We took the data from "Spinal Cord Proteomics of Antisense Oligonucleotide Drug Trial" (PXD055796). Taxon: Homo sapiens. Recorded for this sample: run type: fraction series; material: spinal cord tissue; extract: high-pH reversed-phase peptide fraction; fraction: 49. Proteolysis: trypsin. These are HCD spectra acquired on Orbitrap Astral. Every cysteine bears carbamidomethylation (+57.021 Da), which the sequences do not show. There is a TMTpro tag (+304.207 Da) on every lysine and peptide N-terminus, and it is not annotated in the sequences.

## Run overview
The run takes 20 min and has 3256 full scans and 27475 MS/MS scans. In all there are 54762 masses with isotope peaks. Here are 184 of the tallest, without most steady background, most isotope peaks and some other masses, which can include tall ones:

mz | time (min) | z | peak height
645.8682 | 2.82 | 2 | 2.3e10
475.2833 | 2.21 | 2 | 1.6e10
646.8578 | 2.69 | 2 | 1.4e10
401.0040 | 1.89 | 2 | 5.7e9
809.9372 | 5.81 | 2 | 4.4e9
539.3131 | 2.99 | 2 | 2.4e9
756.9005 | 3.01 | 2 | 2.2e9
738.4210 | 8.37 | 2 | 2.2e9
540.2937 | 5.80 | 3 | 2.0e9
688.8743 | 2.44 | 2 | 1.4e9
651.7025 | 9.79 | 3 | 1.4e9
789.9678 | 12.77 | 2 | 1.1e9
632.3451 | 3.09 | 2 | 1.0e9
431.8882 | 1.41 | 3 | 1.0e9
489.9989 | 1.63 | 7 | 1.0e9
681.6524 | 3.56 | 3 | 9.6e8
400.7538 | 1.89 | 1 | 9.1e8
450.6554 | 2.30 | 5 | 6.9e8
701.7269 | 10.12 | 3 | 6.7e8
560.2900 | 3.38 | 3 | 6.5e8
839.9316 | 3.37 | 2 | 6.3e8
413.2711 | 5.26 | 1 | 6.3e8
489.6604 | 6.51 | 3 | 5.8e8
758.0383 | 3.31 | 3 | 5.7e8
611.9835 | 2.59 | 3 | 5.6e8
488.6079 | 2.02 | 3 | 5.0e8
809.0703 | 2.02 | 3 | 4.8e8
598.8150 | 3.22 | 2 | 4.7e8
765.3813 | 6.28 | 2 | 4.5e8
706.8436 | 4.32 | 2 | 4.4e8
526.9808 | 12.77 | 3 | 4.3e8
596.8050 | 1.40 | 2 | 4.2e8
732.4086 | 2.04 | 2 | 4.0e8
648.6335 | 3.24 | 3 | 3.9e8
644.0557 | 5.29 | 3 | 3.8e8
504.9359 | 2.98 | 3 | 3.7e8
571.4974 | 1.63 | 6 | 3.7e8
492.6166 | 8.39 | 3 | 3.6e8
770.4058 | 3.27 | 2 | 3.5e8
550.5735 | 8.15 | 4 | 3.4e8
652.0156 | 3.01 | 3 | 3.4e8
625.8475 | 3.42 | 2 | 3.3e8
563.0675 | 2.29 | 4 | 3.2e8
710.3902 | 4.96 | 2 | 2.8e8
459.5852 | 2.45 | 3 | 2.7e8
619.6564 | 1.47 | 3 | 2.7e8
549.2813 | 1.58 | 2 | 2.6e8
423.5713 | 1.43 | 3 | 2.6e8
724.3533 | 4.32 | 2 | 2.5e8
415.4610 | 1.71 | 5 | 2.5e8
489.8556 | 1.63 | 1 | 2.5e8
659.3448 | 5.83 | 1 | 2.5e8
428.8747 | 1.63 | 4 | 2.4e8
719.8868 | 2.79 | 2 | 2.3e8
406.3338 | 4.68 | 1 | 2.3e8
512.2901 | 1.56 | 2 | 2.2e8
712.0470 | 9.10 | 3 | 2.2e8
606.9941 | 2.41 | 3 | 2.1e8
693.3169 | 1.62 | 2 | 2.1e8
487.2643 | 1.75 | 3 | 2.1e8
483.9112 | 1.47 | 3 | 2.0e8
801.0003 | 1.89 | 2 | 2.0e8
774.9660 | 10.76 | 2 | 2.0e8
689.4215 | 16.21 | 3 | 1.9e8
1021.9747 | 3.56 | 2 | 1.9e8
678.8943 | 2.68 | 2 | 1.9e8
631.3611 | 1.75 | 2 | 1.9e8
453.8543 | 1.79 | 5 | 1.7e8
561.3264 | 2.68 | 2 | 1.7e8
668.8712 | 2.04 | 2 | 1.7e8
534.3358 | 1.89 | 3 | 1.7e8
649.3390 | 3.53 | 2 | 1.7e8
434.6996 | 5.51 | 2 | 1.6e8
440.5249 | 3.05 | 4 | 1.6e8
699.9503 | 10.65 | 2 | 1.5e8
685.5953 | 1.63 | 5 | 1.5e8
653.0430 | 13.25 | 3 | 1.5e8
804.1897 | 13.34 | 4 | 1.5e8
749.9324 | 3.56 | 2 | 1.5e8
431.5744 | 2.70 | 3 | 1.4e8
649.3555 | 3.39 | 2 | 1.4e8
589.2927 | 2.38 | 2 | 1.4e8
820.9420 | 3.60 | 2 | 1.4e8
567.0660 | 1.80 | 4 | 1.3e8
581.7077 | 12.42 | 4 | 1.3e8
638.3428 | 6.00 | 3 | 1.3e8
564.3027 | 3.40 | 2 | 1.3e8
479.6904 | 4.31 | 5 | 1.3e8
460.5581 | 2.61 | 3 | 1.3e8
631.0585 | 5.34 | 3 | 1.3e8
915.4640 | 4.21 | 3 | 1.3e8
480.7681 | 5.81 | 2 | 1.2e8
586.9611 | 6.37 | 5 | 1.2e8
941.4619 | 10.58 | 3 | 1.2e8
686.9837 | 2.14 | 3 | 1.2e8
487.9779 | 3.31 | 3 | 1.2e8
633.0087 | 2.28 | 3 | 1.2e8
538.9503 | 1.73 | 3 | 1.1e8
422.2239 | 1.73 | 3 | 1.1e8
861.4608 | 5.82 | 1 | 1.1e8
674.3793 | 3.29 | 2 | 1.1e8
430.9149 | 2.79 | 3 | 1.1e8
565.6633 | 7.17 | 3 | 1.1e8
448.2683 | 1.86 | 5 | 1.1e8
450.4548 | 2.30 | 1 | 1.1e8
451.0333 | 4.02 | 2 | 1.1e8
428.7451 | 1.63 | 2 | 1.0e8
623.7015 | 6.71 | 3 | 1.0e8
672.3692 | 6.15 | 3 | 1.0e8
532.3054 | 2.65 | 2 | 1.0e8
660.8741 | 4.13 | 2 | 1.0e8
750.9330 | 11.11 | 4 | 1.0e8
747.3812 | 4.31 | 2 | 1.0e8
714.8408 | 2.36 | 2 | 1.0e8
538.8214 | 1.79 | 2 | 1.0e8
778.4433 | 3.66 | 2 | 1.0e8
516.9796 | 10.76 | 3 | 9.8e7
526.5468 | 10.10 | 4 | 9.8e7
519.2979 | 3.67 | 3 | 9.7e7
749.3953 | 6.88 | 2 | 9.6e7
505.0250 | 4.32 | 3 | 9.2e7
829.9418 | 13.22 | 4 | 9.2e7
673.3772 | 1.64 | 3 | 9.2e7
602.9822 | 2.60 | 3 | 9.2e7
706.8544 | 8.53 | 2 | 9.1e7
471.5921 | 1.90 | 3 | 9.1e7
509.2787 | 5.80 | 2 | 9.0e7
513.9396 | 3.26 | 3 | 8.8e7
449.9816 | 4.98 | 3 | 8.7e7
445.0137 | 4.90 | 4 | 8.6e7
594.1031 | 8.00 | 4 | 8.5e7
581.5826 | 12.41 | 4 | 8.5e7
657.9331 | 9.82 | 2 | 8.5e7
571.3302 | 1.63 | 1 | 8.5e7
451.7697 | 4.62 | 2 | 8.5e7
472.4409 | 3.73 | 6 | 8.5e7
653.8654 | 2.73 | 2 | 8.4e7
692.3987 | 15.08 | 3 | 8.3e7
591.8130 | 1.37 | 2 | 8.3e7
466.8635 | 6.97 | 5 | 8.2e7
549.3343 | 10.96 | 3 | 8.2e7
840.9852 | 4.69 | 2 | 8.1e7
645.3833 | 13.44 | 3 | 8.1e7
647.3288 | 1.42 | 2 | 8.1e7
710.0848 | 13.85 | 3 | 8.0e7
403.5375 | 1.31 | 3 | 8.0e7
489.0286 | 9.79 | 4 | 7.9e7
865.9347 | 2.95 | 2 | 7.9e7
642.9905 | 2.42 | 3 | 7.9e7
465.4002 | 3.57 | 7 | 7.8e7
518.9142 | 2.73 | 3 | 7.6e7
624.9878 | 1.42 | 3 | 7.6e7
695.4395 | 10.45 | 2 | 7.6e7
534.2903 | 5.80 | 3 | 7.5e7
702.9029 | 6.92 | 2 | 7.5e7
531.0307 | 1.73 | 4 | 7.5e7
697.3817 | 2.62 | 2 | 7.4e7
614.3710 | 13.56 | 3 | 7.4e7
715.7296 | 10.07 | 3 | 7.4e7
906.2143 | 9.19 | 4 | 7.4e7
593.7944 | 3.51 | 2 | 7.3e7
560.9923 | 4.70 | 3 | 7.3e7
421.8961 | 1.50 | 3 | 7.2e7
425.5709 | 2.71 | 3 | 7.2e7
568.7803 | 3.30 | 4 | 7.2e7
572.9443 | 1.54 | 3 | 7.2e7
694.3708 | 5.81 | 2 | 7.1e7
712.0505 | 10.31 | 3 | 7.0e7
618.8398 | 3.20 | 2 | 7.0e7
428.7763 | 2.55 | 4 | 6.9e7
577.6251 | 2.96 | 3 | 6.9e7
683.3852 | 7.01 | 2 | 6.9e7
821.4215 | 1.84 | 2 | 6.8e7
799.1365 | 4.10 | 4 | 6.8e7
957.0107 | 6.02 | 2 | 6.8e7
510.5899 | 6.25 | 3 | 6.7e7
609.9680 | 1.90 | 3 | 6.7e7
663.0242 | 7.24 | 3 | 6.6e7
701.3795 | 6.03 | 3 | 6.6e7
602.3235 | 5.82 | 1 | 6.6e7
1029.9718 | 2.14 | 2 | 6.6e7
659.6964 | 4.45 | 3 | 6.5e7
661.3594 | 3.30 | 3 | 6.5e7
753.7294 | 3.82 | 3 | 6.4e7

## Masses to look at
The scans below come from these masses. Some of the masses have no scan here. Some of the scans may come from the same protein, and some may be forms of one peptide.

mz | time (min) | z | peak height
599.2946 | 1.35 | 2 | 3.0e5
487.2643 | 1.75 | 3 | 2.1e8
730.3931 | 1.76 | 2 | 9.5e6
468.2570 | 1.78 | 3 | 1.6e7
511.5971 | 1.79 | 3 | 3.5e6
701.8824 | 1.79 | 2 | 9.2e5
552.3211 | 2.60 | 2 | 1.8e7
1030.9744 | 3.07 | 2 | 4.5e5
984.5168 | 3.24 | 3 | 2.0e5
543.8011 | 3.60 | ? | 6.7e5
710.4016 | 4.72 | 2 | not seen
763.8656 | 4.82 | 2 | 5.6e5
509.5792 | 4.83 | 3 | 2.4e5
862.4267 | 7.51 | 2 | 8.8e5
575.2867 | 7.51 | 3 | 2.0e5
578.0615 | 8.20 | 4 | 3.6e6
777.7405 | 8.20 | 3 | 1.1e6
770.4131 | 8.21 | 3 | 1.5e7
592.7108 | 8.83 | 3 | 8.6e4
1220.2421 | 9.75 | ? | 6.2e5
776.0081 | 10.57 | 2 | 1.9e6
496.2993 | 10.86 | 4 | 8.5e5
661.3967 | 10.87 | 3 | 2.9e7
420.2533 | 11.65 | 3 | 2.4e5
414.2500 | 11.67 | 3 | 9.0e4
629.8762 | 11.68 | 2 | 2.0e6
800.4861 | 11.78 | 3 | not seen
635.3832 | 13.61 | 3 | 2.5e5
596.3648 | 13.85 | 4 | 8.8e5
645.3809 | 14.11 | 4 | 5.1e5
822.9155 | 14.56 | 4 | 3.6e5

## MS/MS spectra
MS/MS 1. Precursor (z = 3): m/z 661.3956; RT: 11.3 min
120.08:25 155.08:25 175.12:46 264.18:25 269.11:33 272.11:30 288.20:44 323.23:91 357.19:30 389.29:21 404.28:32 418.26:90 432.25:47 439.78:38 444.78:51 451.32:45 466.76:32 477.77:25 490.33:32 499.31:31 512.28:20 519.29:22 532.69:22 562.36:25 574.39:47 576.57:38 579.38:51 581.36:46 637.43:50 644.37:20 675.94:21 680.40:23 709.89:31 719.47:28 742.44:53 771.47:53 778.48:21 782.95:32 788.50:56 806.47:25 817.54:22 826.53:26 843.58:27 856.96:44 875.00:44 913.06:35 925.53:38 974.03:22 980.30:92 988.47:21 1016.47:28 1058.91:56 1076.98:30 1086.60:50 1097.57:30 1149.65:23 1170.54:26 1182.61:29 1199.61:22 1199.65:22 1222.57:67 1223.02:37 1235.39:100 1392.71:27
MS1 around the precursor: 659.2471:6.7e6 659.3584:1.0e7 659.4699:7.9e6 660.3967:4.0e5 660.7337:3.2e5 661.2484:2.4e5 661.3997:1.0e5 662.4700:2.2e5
Marked peaks: 451.32 = y1, 826.53 = y4, 782.95 = y10²⁺, 581.36 = b2, 709.89 = b9²⁺, 644.37 = y8-NH3²⁺
Suggested sequence: IYPLPHMYVIK [90%]
Source protein: Succinate dehydrogenase [ubiquinone] iron-sulfur subunit, mitochondrial (SDHB, P21912)

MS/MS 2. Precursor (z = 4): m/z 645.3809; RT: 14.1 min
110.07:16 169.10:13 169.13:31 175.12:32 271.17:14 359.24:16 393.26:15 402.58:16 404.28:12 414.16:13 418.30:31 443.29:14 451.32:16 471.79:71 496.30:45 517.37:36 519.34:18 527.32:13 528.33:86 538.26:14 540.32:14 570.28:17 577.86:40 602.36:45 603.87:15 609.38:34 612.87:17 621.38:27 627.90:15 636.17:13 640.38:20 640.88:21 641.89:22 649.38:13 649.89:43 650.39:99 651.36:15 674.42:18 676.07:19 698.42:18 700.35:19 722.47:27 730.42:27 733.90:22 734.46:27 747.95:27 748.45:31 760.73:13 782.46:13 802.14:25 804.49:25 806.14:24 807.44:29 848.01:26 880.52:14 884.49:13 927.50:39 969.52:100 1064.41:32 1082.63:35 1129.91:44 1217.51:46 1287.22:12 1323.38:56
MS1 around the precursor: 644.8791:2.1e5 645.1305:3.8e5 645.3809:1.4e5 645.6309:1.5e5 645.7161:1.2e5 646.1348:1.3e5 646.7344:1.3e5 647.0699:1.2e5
Marked peaks: 175.12 = y1, 359.24 = y3, 496.30 = y4, 609.38 = y5, 722.47 = y6, 969.52 = y8, 1082.63 = y9, 471.79 = b6²⁺, 528.33 = b7²⁺, 577.86 = b8²⁺, 621.38 = b9²⁺, 649.89 = b10²⁺, 698.42 = b11²⁺, 747.95 = b12²⁺, 804.49 = b13²⁺, 848.01 = b14²⁺, 271.17 = b2-NH3²⁺, 612.87 = b9-NH3²⁺, 640.88 = b10-H2O²⁺, 640.38 = precursor-H2O⁴⁺, 110.07 = imm. H, 650.39 = b10²⁺ M+1, 748.45 = b12²⁺ M+1
Suggested sequence: RPVLGDIVSGPVLSCLLHIAR picked at isotope +2 [98%]
Source protein: WD repeat-containing protein 81 (WDR81, Q562E7)

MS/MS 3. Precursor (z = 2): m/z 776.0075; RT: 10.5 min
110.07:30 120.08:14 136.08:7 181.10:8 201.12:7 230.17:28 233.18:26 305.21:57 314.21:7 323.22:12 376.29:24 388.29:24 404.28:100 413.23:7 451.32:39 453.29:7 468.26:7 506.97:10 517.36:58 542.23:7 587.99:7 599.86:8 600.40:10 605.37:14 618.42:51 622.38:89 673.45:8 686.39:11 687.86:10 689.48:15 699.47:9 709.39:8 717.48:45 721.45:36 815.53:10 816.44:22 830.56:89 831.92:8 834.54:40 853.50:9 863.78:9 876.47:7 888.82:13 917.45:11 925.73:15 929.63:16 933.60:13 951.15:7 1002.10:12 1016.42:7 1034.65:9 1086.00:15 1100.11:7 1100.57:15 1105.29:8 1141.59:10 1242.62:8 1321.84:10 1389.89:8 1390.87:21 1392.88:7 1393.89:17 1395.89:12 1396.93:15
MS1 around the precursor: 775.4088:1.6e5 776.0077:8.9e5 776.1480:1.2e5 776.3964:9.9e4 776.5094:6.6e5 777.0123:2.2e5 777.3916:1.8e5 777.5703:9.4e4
Marked peaks: 451.32 = y1, 622.38 = y3, 721.45 = y4, 834.54 = y5, 933.60 = y6, 1034.65 = y7, 404.28 = b1, 517.36 = b2, 618.42 = b3, 717.48 = b4, 830.56 = b5, 929.63 = b6, 600.40 = b3-H2O, 699.47 = b4-H2O, 376.29 = a1, 689.48 = a4, 201.12 = int TV, 314.21 = int ITV, 305.21 = cleaved tag
Suggested sequence: VITVLVGNK [99%]
Source protein: Ras-related protein Rab-30 (RAB30, Q15771)

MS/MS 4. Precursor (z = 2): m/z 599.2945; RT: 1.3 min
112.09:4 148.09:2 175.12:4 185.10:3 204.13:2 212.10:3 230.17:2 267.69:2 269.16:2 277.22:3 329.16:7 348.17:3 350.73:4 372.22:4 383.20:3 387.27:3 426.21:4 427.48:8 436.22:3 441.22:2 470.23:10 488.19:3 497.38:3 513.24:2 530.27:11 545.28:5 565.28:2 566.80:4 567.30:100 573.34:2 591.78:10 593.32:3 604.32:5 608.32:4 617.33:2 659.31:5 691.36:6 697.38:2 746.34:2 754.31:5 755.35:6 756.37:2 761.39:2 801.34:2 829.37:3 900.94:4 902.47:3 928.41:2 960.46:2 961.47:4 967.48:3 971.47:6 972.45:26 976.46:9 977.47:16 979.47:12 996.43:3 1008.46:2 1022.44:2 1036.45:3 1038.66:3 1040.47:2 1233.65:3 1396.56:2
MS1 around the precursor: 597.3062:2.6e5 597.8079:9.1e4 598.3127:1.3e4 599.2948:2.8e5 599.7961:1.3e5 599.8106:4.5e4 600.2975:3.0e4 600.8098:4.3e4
Marked peaks: 175.12 = y1, 530.27 = y5, 659.31 = y6, 746.34 = y7, 755.35 = b4, 329.16 = y3-NH3, 426.21 = y4-NH3, 513.24 = y5-NH3, 604.32 = b3-CH4SO, 567.30 = precursor-CH4SO²⁺, 112.09 = imm. R-NH3
Suggested sequence: M[Oxidation]SESPNGR [90%]
Source protein: Lipid droplet-associated hydrolase (LDAH, Q9H6V9)

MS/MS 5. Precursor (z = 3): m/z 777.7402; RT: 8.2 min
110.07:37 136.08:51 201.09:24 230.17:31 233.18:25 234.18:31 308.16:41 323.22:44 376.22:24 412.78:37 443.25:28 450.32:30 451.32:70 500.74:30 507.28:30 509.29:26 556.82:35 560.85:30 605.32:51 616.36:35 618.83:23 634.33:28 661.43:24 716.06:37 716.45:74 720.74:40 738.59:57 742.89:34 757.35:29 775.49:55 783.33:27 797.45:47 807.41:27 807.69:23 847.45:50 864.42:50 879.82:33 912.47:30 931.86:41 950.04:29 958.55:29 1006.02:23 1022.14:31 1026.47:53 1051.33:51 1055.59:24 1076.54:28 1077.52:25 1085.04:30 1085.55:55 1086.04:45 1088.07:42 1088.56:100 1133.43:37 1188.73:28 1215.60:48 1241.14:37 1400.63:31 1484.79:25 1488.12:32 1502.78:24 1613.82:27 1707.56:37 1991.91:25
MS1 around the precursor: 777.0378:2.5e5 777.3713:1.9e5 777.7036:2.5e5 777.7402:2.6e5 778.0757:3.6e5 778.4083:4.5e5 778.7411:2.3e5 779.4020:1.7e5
Marked peaks: 451.32 = y1, 775.49 = y4, 1215.60 = y7, 1484.79 = y10, 742.89 = y10²⁺, 1613.82 = y11, 807.41 = y11²⁺, 605.32 = b3, 847.45 = b5, 661.43 = y3-NH3, 912.47 = y13-NH3²⁺
Suggested sequence: GENLEAVVCEEPQVK + a sodium ion in place of a proton (+21.982 Da) (site open) [40%]
Source protein: CD99 antigen-like protein 2 (CD99L2, Q8TCZ2), if the peptide is right

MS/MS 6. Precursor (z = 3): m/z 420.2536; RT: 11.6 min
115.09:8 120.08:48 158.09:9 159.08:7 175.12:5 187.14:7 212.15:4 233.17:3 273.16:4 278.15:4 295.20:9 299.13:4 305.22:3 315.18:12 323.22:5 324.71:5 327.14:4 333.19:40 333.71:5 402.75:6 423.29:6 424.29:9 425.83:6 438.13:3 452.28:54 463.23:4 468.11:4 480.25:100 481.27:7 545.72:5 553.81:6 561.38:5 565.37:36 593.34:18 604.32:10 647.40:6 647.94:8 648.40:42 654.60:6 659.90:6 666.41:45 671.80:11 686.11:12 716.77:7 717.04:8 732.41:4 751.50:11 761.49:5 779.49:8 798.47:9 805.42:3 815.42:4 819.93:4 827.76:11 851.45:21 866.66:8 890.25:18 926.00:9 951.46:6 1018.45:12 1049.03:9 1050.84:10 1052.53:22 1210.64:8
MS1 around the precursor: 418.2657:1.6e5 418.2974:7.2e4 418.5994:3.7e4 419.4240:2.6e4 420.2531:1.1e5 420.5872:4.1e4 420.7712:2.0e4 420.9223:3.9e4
Marked peaks: 175.12 = y1, 333.19 = y3, 480.25 = y4, 593.34 = y5, 452.28 = b1, 565.37 = b2, 666.41 = b3, 779.49 = b4, 158.09 = y1-NH3, 315.18 = y3-H2O, 463.23 = y4-NH3, 648.40 = b3-H2O, 761.49 = b4-H2O, 424.29 = a1, 751.50 = a4, 159.08 = int GT, 120.08 = imm. F
Suggested sequence: FITIFGTR [99%]
Source protein: Annexin A5 (ANXA5, P08758)

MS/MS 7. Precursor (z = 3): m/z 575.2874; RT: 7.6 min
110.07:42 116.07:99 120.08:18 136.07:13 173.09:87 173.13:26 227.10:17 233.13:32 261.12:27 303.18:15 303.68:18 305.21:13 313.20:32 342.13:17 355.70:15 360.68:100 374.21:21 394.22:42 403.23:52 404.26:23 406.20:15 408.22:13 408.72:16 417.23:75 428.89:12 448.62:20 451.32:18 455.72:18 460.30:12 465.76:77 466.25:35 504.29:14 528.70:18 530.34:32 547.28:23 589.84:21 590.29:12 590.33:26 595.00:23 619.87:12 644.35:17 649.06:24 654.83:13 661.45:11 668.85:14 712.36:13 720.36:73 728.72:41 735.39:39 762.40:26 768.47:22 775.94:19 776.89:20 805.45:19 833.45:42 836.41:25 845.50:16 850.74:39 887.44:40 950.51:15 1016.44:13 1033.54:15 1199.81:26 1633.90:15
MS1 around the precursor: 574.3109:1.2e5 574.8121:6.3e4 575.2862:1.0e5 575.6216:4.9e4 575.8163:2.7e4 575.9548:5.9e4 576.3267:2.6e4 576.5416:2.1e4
Marked peaks: 116.07 = y1, 173.09 = y2, 720.36 = b3, 360.68 = b3²⁺, 833.45 = b4, 417.23 = b4²⁺, 465.76 = b5²⁺, 547.28 = b6²⁺, 408.22 = b4-H2O²⁺, 805.45 = a4, 374.21 = int IPY, 110.07 = imm. H, 136.07 = imm. Y, 305.21 = cleaved tag
Suggested sequence: YHDIPYIESEGP [99%]
Source protein: Small membrane A-kinase anchor protein (C2orf88, Q9BSF0)

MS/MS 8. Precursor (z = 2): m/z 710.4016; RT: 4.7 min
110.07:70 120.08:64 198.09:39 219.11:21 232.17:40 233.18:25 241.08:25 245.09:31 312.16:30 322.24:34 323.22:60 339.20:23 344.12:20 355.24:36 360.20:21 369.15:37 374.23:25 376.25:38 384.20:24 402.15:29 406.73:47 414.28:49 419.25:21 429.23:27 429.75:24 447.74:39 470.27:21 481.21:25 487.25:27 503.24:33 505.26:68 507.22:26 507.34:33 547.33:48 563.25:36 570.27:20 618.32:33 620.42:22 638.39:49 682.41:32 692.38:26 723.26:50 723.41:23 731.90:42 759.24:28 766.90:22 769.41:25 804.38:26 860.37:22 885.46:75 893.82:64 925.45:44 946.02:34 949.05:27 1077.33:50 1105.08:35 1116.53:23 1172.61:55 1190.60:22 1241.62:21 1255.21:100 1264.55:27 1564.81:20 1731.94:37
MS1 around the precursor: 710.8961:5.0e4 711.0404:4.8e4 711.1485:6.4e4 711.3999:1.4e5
Marked peaks: nothing assigned
Suggested sequence: unknown

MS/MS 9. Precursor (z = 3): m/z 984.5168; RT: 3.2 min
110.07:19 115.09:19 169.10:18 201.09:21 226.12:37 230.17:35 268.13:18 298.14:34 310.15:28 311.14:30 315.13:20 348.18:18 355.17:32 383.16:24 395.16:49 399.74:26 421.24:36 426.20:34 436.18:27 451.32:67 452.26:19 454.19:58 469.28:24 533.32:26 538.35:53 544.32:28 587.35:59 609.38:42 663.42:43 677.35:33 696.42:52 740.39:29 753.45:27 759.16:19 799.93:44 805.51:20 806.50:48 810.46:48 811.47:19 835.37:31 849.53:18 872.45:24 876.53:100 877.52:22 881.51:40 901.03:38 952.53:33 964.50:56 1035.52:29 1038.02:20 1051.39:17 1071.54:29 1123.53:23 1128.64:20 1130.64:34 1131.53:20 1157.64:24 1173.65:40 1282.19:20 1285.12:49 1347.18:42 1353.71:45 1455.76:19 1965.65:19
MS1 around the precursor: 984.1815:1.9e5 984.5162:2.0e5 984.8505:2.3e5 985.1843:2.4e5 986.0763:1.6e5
Marked peaks: 451.32 = y1, 538.35 = y2, 609.38 = y3, 696.42 = y4, 753.45 = y5, 810.46 = y6, 881.51 = y7, 952.53 = y8
Suggested sequence: RSRVAPAEPQ[Deamidated]EAPDSTAAGGSASK picked at isotope +2 [45%] / RSRVAPAEPQEAPDSTAAGGSASK picked at isotope +3 [20%]
Source protein: Triokinase/FMN cyclase (TKFC, Q3LXA3), if the peptide is right

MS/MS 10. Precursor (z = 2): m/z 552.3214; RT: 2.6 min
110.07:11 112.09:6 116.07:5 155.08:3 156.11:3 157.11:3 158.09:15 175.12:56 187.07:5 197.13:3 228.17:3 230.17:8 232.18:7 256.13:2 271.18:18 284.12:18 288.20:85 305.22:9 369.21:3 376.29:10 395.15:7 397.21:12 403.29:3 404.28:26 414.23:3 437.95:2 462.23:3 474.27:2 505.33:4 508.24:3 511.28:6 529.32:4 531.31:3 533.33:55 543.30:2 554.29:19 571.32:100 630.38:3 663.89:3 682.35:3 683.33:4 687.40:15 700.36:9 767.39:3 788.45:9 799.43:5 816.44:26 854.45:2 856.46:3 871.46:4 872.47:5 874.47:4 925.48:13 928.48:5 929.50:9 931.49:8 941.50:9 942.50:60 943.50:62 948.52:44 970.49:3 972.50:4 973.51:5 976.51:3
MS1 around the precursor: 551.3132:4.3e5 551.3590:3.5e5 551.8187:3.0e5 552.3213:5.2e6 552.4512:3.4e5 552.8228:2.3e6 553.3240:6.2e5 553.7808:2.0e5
Marked peaks: 175.12 = y1, 288.20 = y2, 474.27 = y4, 571.32 = y5, 700.36 = y6, 404.28 = b1, 533.33 = b2, 630.38 = b3, 687.40 = b4, 816.44 = b5, 157.11 = y1-H2O, 158.09 = y1-NH3, 271.18 = y2-NH3, 554.29 = y5-NH3, 682.35 = y6-H2O, 683.33 = y6-NH3, 376.29 = a1, 505.33 = a2, 788.45 = a5, 155.08 = int PG, 187.07 = int GE, 284.12 = int EPG, 397.21 = int PGEL, 112.09 = imm. R-NH3, 305.22 = cleaved tag
Suggested sequence: VEPGELR [99%]
Source protein: Hyaluronan and proteoglycan link protein 2 (HAPLN2, Q9GZV7)

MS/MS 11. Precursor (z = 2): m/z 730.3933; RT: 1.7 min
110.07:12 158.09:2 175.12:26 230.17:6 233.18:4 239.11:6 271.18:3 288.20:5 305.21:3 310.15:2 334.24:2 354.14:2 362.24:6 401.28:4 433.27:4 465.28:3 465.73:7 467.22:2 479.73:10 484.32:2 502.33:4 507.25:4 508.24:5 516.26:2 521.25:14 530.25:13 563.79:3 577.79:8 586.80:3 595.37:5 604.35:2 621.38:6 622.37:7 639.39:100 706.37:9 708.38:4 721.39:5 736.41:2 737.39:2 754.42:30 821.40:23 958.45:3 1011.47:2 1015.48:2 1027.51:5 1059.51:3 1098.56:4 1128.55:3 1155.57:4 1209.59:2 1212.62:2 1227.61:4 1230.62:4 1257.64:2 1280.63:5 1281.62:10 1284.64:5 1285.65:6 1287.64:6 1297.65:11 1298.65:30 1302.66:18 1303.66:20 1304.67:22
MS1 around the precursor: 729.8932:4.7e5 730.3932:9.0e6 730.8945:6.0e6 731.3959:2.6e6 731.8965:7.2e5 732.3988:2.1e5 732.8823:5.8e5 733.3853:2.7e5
Marked peaks: 175.12 = y1, 288.20 = y2, 401.28 = y3, 502.33 = y4, 639.39 = y5, 754.42 = y6, 1027.51 = y9, 1098.56 = y10, 362.24 = b1, 433.27 = b2, 706.37 = b5, 821.40 = b6, 958.45 = b7, 479.73 = b7²⁺, 1059.51 = b8, 530.25 = b8²⁺, 586.80 = b9²⁺, 158.09 = y1-NH3, 271.18 = y2-NH3, 484.32 = y4-H2O, 621.38 = y5-H2O, 622.37 = y5-NH3, 736.41 = y6-H2O, 737.39 = y6-NH3, 521.25 = b8-H2O²⁺, 577.79 = b9-H2O²⁺, 334.24 = a1, 721.39 = precursor-H2O²⁺, 239.11 = int HT, 354.14 = int DHT, 465.28 = int HTLI, 467.22 = int DHTL, 110.07 = imm. H, 305.21 = cleaved tag
Suggested sequence: GAGTDDHTLIR [99%]
Source protein: Annexin A5 (ANXA5, P08758)

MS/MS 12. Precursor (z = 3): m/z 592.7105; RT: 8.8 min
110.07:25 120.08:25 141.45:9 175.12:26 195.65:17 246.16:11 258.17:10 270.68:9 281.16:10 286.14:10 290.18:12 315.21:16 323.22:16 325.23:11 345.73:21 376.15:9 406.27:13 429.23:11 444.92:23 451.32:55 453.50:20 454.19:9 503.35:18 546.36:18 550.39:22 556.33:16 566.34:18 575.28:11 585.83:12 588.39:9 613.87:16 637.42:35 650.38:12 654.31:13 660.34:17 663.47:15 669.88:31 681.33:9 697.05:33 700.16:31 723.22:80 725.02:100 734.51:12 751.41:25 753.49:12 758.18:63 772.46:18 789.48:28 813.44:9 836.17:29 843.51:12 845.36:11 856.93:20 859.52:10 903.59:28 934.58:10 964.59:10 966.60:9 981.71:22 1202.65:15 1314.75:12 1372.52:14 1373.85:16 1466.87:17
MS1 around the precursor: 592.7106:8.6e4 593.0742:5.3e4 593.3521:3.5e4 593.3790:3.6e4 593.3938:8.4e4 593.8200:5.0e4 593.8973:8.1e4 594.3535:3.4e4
Marked peaks: 451.32 = y1, 550.39 = y2, 637.42 = y3, 903.59 = b6, 613.87 = b9²⁺, 110.07 = imm. H
Suggested sequence: LLASTLVHSVK [35%]
Source protein: Bcl-2-associated transcription factor 1 (BCLAF1, Q9NYF8), if the peptide is right

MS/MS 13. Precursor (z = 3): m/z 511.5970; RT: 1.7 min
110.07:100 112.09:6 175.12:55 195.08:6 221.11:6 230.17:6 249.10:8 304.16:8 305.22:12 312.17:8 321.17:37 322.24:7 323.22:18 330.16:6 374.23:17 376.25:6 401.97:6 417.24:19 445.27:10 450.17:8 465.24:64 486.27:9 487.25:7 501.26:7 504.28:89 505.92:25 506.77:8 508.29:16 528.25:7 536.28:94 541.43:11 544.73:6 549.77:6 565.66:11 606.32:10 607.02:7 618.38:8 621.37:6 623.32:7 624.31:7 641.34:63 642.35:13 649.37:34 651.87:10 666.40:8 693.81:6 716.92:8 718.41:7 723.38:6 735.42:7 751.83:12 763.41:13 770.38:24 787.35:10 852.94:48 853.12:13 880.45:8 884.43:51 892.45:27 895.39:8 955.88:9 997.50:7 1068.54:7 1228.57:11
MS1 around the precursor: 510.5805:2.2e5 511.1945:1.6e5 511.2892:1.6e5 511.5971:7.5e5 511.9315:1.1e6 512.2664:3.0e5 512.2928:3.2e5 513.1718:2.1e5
Marked peaks: 175.12 = y1, 304.16 = y2, 417.24 = y3, 504.28 = y4, 641.34 = y5, 321.17 = y5²⁺, 770.38 = y6, 884.43 = y7, 997.50 = y8, 1068.54 = y9, 465.24 = b1, 536.28 = b2, 649.37 = b3, 763.41 = b4, 892.45 = b5, 486.27 = y4-H2O, 487.25 = y4-NH3, 623.32 = y5-H2O, 624.31 = y5-NH3, 312.17 = y5-H2O²⁺, 606.32 = b8-H2O²⁺, 508.29 = a2, 621.37 = a3, 735.42 = a4, 505.92 = precursor-NH3³⁺, 330.16 = int SLE, 110.07 = imm. H, 112.09 = imm. R-NH3
Suggested sequence: CALNEHSLER [99%]
Source protein: Sorting nexin-29 (SNX29, Q8TEQ0)

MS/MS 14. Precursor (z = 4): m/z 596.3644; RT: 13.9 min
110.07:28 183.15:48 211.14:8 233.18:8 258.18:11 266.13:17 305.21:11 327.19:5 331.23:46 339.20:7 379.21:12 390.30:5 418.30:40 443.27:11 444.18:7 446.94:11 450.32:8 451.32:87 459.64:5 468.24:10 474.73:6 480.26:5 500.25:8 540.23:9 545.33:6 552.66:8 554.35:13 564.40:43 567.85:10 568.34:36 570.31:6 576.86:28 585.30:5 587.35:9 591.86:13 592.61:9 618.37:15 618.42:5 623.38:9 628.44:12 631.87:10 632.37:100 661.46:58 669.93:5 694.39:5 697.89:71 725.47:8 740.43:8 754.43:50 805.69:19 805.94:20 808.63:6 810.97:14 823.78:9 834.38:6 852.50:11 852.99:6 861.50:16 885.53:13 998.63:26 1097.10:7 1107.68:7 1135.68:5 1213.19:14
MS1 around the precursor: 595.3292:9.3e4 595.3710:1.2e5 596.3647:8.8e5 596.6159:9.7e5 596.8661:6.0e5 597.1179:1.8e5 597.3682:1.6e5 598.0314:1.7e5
Marked peaks: 451.32 = y1, 564.40 = y2, 661.46 = y3, 331.23 = y3²⁺, 623.38 = y13³⁺, 418.30 = b1, 628.44 = b3, 885.53 = b5, 998.63 = b6, 1135.68 = b7, 568.34 = b7²⁺, 632.37 = b8²⁺, 697.89 = b9²⁺, 754.43 = b10²⁺, 810.97 = b11²⁺, 861.50 = b12²⁺, 852.50 = b12-H2O²⁺, 852.99 = b12-NH3²⁺, 390.30 = a1, 1107.68 = a7, 591.86 = precursor-H2O⁴⁺, 183.15 = int PL-CO, 211.14 = int PL, 266.13 = int HQ, 339.20 = int PLQ, 379.21 = int LHQ, 468.24 = int PLQE, 110.07 = imm. H, 305.21 = cleaved tag
Suggested sequence: IPLQELHQMILTPIK [99%]
Source protein: Protein Smaug homolog 1 (SAMD4A, Q9UPU9)

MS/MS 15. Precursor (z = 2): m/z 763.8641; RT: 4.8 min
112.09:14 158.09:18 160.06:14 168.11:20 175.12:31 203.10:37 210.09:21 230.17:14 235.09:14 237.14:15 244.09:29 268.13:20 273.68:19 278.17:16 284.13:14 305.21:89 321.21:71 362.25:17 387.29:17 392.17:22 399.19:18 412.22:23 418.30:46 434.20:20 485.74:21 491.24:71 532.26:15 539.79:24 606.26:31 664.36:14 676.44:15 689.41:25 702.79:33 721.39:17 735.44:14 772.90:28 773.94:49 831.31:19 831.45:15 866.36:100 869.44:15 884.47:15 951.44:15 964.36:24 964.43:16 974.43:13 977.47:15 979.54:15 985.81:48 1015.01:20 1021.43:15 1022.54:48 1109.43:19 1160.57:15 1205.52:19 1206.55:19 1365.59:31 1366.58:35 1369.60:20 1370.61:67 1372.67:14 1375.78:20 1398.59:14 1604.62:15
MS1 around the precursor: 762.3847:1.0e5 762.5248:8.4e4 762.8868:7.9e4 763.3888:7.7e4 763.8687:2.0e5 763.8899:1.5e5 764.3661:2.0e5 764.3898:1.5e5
Marked peaks: 175.12 = y1, 392.17 = y3, 491.24 = y4, 606.26 = y5, 1109.43 = y10, 418.30 = b1, 158.09 = y1-NH3, 244.09 = int GAD, 112.09 = imm. R-NH3, 305.21 = cleaved tag
Suggested sequence: LGADMEDVCGR [99%]
Source protein: Apolipoprotein E (APOE, P02649)

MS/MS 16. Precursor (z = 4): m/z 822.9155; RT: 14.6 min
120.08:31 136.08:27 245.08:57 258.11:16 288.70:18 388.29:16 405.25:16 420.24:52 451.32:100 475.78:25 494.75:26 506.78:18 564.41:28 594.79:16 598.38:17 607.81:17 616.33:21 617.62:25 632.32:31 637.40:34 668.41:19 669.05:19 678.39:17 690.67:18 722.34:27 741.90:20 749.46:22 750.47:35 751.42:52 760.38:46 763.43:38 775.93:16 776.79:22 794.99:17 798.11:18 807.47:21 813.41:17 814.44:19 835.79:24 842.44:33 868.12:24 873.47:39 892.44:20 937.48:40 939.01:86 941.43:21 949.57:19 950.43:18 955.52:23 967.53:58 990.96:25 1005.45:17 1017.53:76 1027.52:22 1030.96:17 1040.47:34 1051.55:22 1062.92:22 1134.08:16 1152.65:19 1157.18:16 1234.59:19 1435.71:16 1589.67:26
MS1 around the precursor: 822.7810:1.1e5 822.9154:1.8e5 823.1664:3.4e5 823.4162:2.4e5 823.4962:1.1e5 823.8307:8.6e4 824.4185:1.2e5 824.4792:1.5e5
Marked peaks: 451.32 = y1, 564.41 = y2, 750.47 = y4, 949.57 = y6, 937.48 = y14²⁺, 420.24 = b1, 632.32 = b3, 760.38 = b5, 873.47 = b6, 258.11 = int AGE, 120.08 = imm. F
Suggested sequence: DPDAGIDEAQVEQDAQALFQAGELK and a sodium ion in place of a proton (+21.982 Da), position not fixed by the fragments [40%]
Source protein: Annexin A5 (ANXA5, P08758), if the peptide is right

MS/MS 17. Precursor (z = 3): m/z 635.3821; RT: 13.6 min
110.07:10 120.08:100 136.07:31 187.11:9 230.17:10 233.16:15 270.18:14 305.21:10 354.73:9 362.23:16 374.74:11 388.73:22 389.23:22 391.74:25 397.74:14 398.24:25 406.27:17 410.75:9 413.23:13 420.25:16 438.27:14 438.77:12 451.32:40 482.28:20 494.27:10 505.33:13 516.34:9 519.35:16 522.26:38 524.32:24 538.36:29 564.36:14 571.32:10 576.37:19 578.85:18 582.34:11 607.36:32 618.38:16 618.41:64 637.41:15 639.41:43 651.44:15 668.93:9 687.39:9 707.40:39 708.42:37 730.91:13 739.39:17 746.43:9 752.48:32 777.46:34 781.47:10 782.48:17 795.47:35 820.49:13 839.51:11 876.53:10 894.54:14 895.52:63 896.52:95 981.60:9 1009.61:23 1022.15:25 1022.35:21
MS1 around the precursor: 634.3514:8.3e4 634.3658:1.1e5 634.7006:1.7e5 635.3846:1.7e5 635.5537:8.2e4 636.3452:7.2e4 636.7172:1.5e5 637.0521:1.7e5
Marked peaks: 451.32 = y1, 505.33 = b2, 576.37 = b3, 707.40 = b4, 820.49 = b5, 136.07 = imm. Y, 305.21 = cleaved tag
Suggested sequence: SLAMLQLYINK picked at isotope +2 [30%] / SLAMLQLYIN[Deamidated]K picked at isotope +1 [5%]
Source protein: Glomulin (GLMN, Q92990), if the peptide is right

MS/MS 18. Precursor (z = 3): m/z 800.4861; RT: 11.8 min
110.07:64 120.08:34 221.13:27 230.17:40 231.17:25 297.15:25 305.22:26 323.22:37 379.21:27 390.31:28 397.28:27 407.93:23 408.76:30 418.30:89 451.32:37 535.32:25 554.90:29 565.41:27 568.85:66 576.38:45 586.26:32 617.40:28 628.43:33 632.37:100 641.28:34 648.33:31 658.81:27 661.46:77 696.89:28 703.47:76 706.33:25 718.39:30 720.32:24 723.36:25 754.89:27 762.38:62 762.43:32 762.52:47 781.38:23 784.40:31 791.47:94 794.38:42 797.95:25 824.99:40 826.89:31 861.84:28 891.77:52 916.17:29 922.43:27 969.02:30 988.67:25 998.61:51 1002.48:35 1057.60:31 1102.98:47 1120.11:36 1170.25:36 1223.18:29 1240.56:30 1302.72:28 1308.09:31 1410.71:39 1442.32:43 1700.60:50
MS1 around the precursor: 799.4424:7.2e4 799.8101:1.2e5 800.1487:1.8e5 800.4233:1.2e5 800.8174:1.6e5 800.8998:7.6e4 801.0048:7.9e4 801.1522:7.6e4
Marked peaks: 451.32 = y1, 661.46 = y3, 988.67 = y6, 418.30 = b1, 628.43 = b3, 998.61 = b6, 632.37 = b8²⁺, 762.43 = b10²⁺, 696.89 = b9-H2O²⁺, 390.31 = a1, 379.21 = int LHQ, 718.39 = int PLQELH, 110.07 = imm. H
Suggested sequence: IPLQELHQM[Oxidation]ILTPIK picked at isotope +1 [99%]
Source protein: Protein Smaug homolog 1 (SAMD4A, Q9UPU9)

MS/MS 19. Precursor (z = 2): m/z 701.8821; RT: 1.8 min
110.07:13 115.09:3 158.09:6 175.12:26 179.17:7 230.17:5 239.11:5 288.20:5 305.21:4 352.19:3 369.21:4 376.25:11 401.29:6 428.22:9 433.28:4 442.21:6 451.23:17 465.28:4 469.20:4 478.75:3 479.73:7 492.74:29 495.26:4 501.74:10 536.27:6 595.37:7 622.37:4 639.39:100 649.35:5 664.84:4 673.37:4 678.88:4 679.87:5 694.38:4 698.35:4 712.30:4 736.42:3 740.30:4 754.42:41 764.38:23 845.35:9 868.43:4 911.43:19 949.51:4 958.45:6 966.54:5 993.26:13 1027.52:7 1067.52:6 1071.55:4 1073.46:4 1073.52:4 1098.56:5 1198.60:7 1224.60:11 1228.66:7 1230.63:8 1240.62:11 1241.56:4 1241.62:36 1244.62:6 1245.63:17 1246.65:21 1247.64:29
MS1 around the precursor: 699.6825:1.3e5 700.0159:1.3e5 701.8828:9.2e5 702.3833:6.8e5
Against scan 11, the neutral mass is about 57.02 Da lighter. The two peak together, so the shorter may have broken off the longer in the ion source. Shared peaks include that scan's y1, y2, y3, y5, y6 and y9. Moved by the same mass, divided by the ion's charge: that scan's b2 to 376.25 (b1 here), b5 to 649.35 (b4 here), b6 to 764.38 (b5 here), b7²⁺ to 451.23 (b6²⁺ here), b8²⁺ to 501.74 (b7²⁺ here).
Marked peaks: 175.12 = y1, 288.20 = y2, 401.29 = y3, 639.39 = y5, 754.42 = y6, 1027.52 = y9, 376.25 = b1, 433.28 = b2, 649.35 = b4, 764.38 = b5, 451.23 = b6²⁺, 501.74 = b7²⁺, 1228.66 = b9, 158.09 = y1-NH3, 622.37 = y5-NH3, 736.42 = y6-H2O, 442.21 = b6-H2O²⁺, 492.74 = b7-H2O²⁺, 239.11 = int HT, 352.19 = int HTL, 465.28 = int HTLI, 110.07 = imm. H, 305.21 = cleaved tag
Suggested sequence: AGTDDHTLIR [99%]
Source protein: Annexin A5 (ANXA5, P08758)

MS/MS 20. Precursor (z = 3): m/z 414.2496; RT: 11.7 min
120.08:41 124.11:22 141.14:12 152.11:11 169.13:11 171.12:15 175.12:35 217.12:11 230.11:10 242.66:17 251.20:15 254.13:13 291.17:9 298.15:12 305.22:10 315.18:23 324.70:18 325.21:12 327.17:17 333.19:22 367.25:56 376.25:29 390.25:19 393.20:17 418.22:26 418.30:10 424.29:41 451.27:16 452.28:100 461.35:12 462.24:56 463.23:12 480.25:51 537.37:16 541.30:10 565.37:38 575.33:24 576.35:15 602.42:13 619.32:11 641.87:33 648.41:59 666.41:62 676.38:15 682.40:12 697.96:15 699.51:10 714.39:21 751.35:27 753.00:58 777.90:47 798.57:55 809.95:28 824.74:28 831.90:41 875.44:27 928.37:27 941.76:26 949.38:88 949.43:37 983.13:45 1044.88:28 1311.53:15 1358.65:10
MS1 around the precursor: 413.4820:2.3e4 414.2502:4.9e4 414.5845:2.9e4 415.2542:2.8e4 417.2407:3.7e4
Marked peaks: nothing assigned
Suggested sequence: not identified

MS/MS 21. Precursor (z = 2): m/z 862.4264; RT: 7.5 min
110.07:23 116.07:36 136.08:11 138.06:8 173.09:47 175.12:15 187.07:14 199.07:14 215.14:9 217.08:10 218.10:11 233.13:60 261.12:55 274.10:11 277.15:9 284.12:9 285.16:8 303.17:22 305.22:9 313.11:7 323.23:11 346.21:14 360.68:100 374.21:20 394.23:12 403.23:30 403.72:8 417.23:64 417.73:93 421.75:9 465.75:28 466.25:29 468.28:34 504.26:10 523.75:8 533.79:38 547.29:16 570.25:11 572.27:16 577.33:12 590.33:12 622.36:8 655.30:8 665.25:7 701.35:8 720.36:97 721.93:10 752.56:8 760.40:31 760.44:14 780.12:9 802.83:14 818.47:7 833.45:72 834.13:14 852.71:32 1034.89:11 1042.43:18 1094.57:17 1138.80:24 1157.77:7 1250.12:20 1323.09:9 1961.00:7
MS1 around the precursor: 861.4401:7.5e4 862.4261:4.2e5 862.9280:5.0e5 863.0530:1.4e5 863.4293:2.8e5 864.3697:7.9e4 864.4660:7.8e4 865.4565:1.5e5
The same neutral mass as scan 7, in a different charge state and at about the same time. Recurring here: that scan's b3, b4, b6²⁺, y1 and y2.
Marked peaks: 116.07 = y1, 173.09 = y2, 468.28 = b1, 720.36 = b3, 833.45 = b4, 547.29 = b6²⁺, 284.12 = y3-H2O, 274.10 = int SEG, 374.21 = int IPY, 110.07 = imm. H, 136.08 = imm. Y, 305.22 = cleaved tag
Suggested sequence: YHDIPYIESEGP [99%]
Source protein: Small membrane A-kinase anchor protein (C2orf88, Q9BSF0)

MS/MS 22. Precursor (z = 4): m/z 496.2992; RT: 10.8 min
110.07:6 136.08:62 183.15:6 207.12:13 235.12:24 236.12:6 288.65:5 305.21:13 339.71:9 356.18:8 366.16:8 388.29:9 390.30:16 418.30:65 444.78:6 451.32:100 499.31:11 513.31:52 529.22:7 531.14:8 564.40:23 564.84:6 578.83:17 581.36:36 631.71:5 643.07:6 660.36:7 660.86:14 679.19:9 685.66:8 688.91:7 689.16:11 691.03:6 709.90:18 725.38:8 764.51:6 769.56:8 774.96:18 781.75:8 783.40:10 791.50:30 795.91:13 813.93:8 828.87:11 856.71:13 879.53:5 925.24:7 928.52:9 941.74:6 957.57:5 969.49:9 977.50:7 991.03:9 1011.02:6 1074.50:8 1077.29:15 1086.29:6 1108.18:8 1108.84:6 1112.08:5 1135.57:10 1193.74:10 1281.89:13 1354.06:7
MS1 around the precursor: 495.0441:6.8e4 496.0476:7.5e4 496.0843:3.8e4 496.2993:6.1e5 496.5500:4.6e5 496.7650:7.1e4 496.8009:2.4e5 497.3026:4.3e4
Same neutral mass as scan 1, at another charge and at about the same time. Recurring here: scan 1's b2, b9²⁺ and y1.
Marked peaks: 451.32 = y1, 564.40 = y2, 957.57 = y5, 418.30 = b1, 581.36 = b2, 791.50 = b4, 513.31 = b6²⁺, 578.83 = b7²⁺, 660.36 = b8²⁺, 709.90 = b9²⁺, 390.30 = a1, 207.12 = int PH-CO, 235.12 = int PH, 366.16 = int PHM, 529.22 = int PHMY, 110.07 = imm. H, 136.08 = imm. Y, 305.21 = cleaved tag
Suggested sequence: IYPLPHMYVIK [99%]
Source protein: Succinate dehydrogenase [ubiquinone] iron-sulfur subunit, mitochondrial (SDHB, P21912)

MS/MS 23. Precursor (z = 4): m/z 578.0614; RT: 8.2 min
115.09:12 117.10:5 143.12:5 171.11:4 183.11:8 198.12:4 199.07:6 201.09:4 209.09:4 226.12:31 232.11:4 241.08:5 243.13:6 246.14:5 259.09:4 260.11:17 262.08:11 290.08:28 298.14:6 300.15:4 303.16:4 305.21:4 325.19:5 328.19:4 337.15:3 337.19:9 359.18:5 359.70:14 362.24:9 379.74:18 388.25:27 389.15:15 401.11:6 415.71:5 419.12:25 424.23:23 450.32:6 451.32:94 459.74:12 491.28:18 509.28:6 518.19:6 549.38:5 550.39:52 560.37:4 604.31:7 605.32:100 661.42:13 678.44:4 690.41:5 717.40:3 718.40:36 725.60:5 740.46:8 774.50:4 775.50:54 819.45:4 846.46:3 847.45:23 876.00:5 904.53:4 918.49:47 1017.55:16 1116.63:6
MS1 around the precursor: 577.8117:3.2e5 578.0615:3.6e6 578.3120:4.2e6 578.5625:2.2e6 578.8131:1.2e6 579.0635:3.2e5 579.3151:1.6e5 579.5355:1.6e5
Marked peaks: 451.32 = y1, 550.39 = y2, 678.44 = y3, 775.50 = y4, 388.25 = y4²⁺, 904.53 = y5, 362.24 = b1, 491.28 = b2, 605.32 = b3, 718.40 = b4, 847.45 = b5, 918.49 = b6, 1017.55 = b7, 1116.63 = b8, 661.42 = y3-NH3, 379.74 = y4-NH3²⁺, 690.41 = a4, 819.45 = a5, 143.12 = int AV-CO, 171.11 = int AV, 198.12 = int PQ-CO, 201.09 = int EA, 226.12 = int PQ, 232.11 = int VC-CO, 241.08 = int EE-H2O, 243.13 = int LE, 259.09 = int EE, 260.11 = int VC, 262.08 = int CE-CO, 290.08 = int CE, 300.15 = int EAV, 325.19 = int PQV, 359.18 = int VVC, 389.15 = int VCE, 401.11 = int CEE-H2O, 419.12 = int CEE, 518.19 = int VCEE, 305.21 = cleaved tag
Suggested sequence: GENLEAVVCEEPQVK [99%]
Source protein: CD99 antigen-like protein 2 (CD99L2, Q8TCZ2)

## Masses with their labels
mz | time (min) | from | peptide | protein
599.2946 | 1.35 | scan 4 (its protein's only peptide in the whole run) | M[Oxidation]SESPNGR | LDAH (rests on one peptide)
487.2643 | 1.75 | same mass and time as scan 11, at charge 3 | GAGTDDHTLIR | ANXA5
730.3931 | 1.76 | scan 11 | GAGTDDHTLIR | ANXA5
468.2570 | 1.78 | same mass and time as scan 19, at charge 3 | AGTDDHTLIR | ANXA5
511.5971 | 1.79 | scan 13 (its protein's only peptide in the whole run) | CALNEHSLER | SNX29 (rests on one peptide)
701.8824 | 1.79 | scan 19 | AGTDDHTLIR | ANXA5
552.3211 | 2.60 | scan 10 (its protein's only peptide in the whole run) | VEPGELR | HAPLN2 (rests on one peptide)
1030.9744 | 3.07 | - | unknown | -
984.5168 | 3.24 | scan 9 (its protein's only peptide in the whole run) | RSRVAPAEPQ[Deamidated]EAPDSTAAGGSASK picked at isotope +2 (only a guess) | TKFC, if the peptide is right (rests on one peptide)
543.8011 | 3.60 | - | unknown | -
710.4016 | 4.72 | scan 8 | unknown | -
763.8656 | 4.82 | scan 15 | LGADMEDVCGR | APOE
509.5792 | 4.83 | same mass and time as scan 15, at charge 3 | LGADMEDVCGR | APOE
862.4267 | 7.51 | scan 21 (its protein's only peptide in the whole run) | YHDIPYIESEGP | C2orf88 (rests on one peptide)
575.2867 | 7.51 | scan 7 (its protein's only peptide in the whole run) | YHDIPYIESEGP | C2orf88 (rests on one peptide)
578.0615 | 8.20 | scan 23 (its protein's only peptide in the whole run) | GENLEAVVCEEPQVK | CD99L2 (rests on one peptide)
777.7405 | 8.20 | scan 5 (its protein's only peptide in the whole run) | GENLEAVVCEEPQVK and a sodium ion in place of a proton (+21.982 Da), position not fixed by the fragments (only a guess) | CD99L2, if the peptide is right (rests on one peptide)
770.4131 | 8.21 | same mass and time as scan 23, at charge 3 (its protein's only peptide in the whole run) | GENLEAVVCEEPQVK | CD99L2 (rests on one peptide)
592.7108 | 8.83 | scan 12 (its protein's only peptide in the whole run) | LLASTLVHSVK (only a guess) | BCLAF1, if the peptide is right (rests on one peptide)
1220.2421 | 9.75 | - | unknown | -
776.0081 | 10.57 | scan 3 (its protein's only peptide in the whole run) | VITVLVGNK | RAB30 (rests on one peptide)
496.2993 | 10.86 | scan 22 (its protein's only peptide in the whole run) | IYPLPHMYVIK | SDHB (rests on one peptide)
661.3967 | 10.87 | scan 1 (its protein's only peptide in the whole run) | IYPLPHMYVIK | SDHB (rests on one peptide)
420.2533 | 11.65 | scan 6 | FITIFGTR | ANXA5
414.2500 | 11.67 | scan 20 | unknown | -
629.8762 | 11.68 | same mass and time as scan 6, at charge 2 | FITIFGTR | ANXA5
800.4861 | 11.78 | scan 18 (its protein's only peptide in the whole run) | IPLQELHQM[Oxidation]ILTPIK picked at isotope +1 | SAMD4A (rests on one peptide)
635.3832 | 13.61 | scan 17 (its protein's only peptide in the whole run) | SLAMLQLYINK picked at isotope +2 (only a guess) | GLMN, if the peptide is right (rests on one peptide)
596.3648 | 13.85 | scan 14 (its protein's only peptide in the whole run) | IPLQELHQMILTPIK | SAMD4A (rests on one peptide)
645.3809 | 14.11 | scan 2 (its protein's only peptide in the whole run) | RPVLGDIVSGPVLSCLLHIAR picked at isotope +2 | WDR81 (rests on one peptide)
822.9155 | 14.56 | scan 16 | DPDAGIDEAQVEQDAQALFQAGELK plus a sodium ion in place of a proton (+21.982 Da), site not determined (only a guess) | ANXA5, if the peptide is right

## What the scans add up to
- Scans 6, 11 and 19: 3 peptides of Annexin A5 (ANXA5, P08758). These scans cover residues 194-201 and 261-271 of its 320 residues. Scan 16 may belong here too.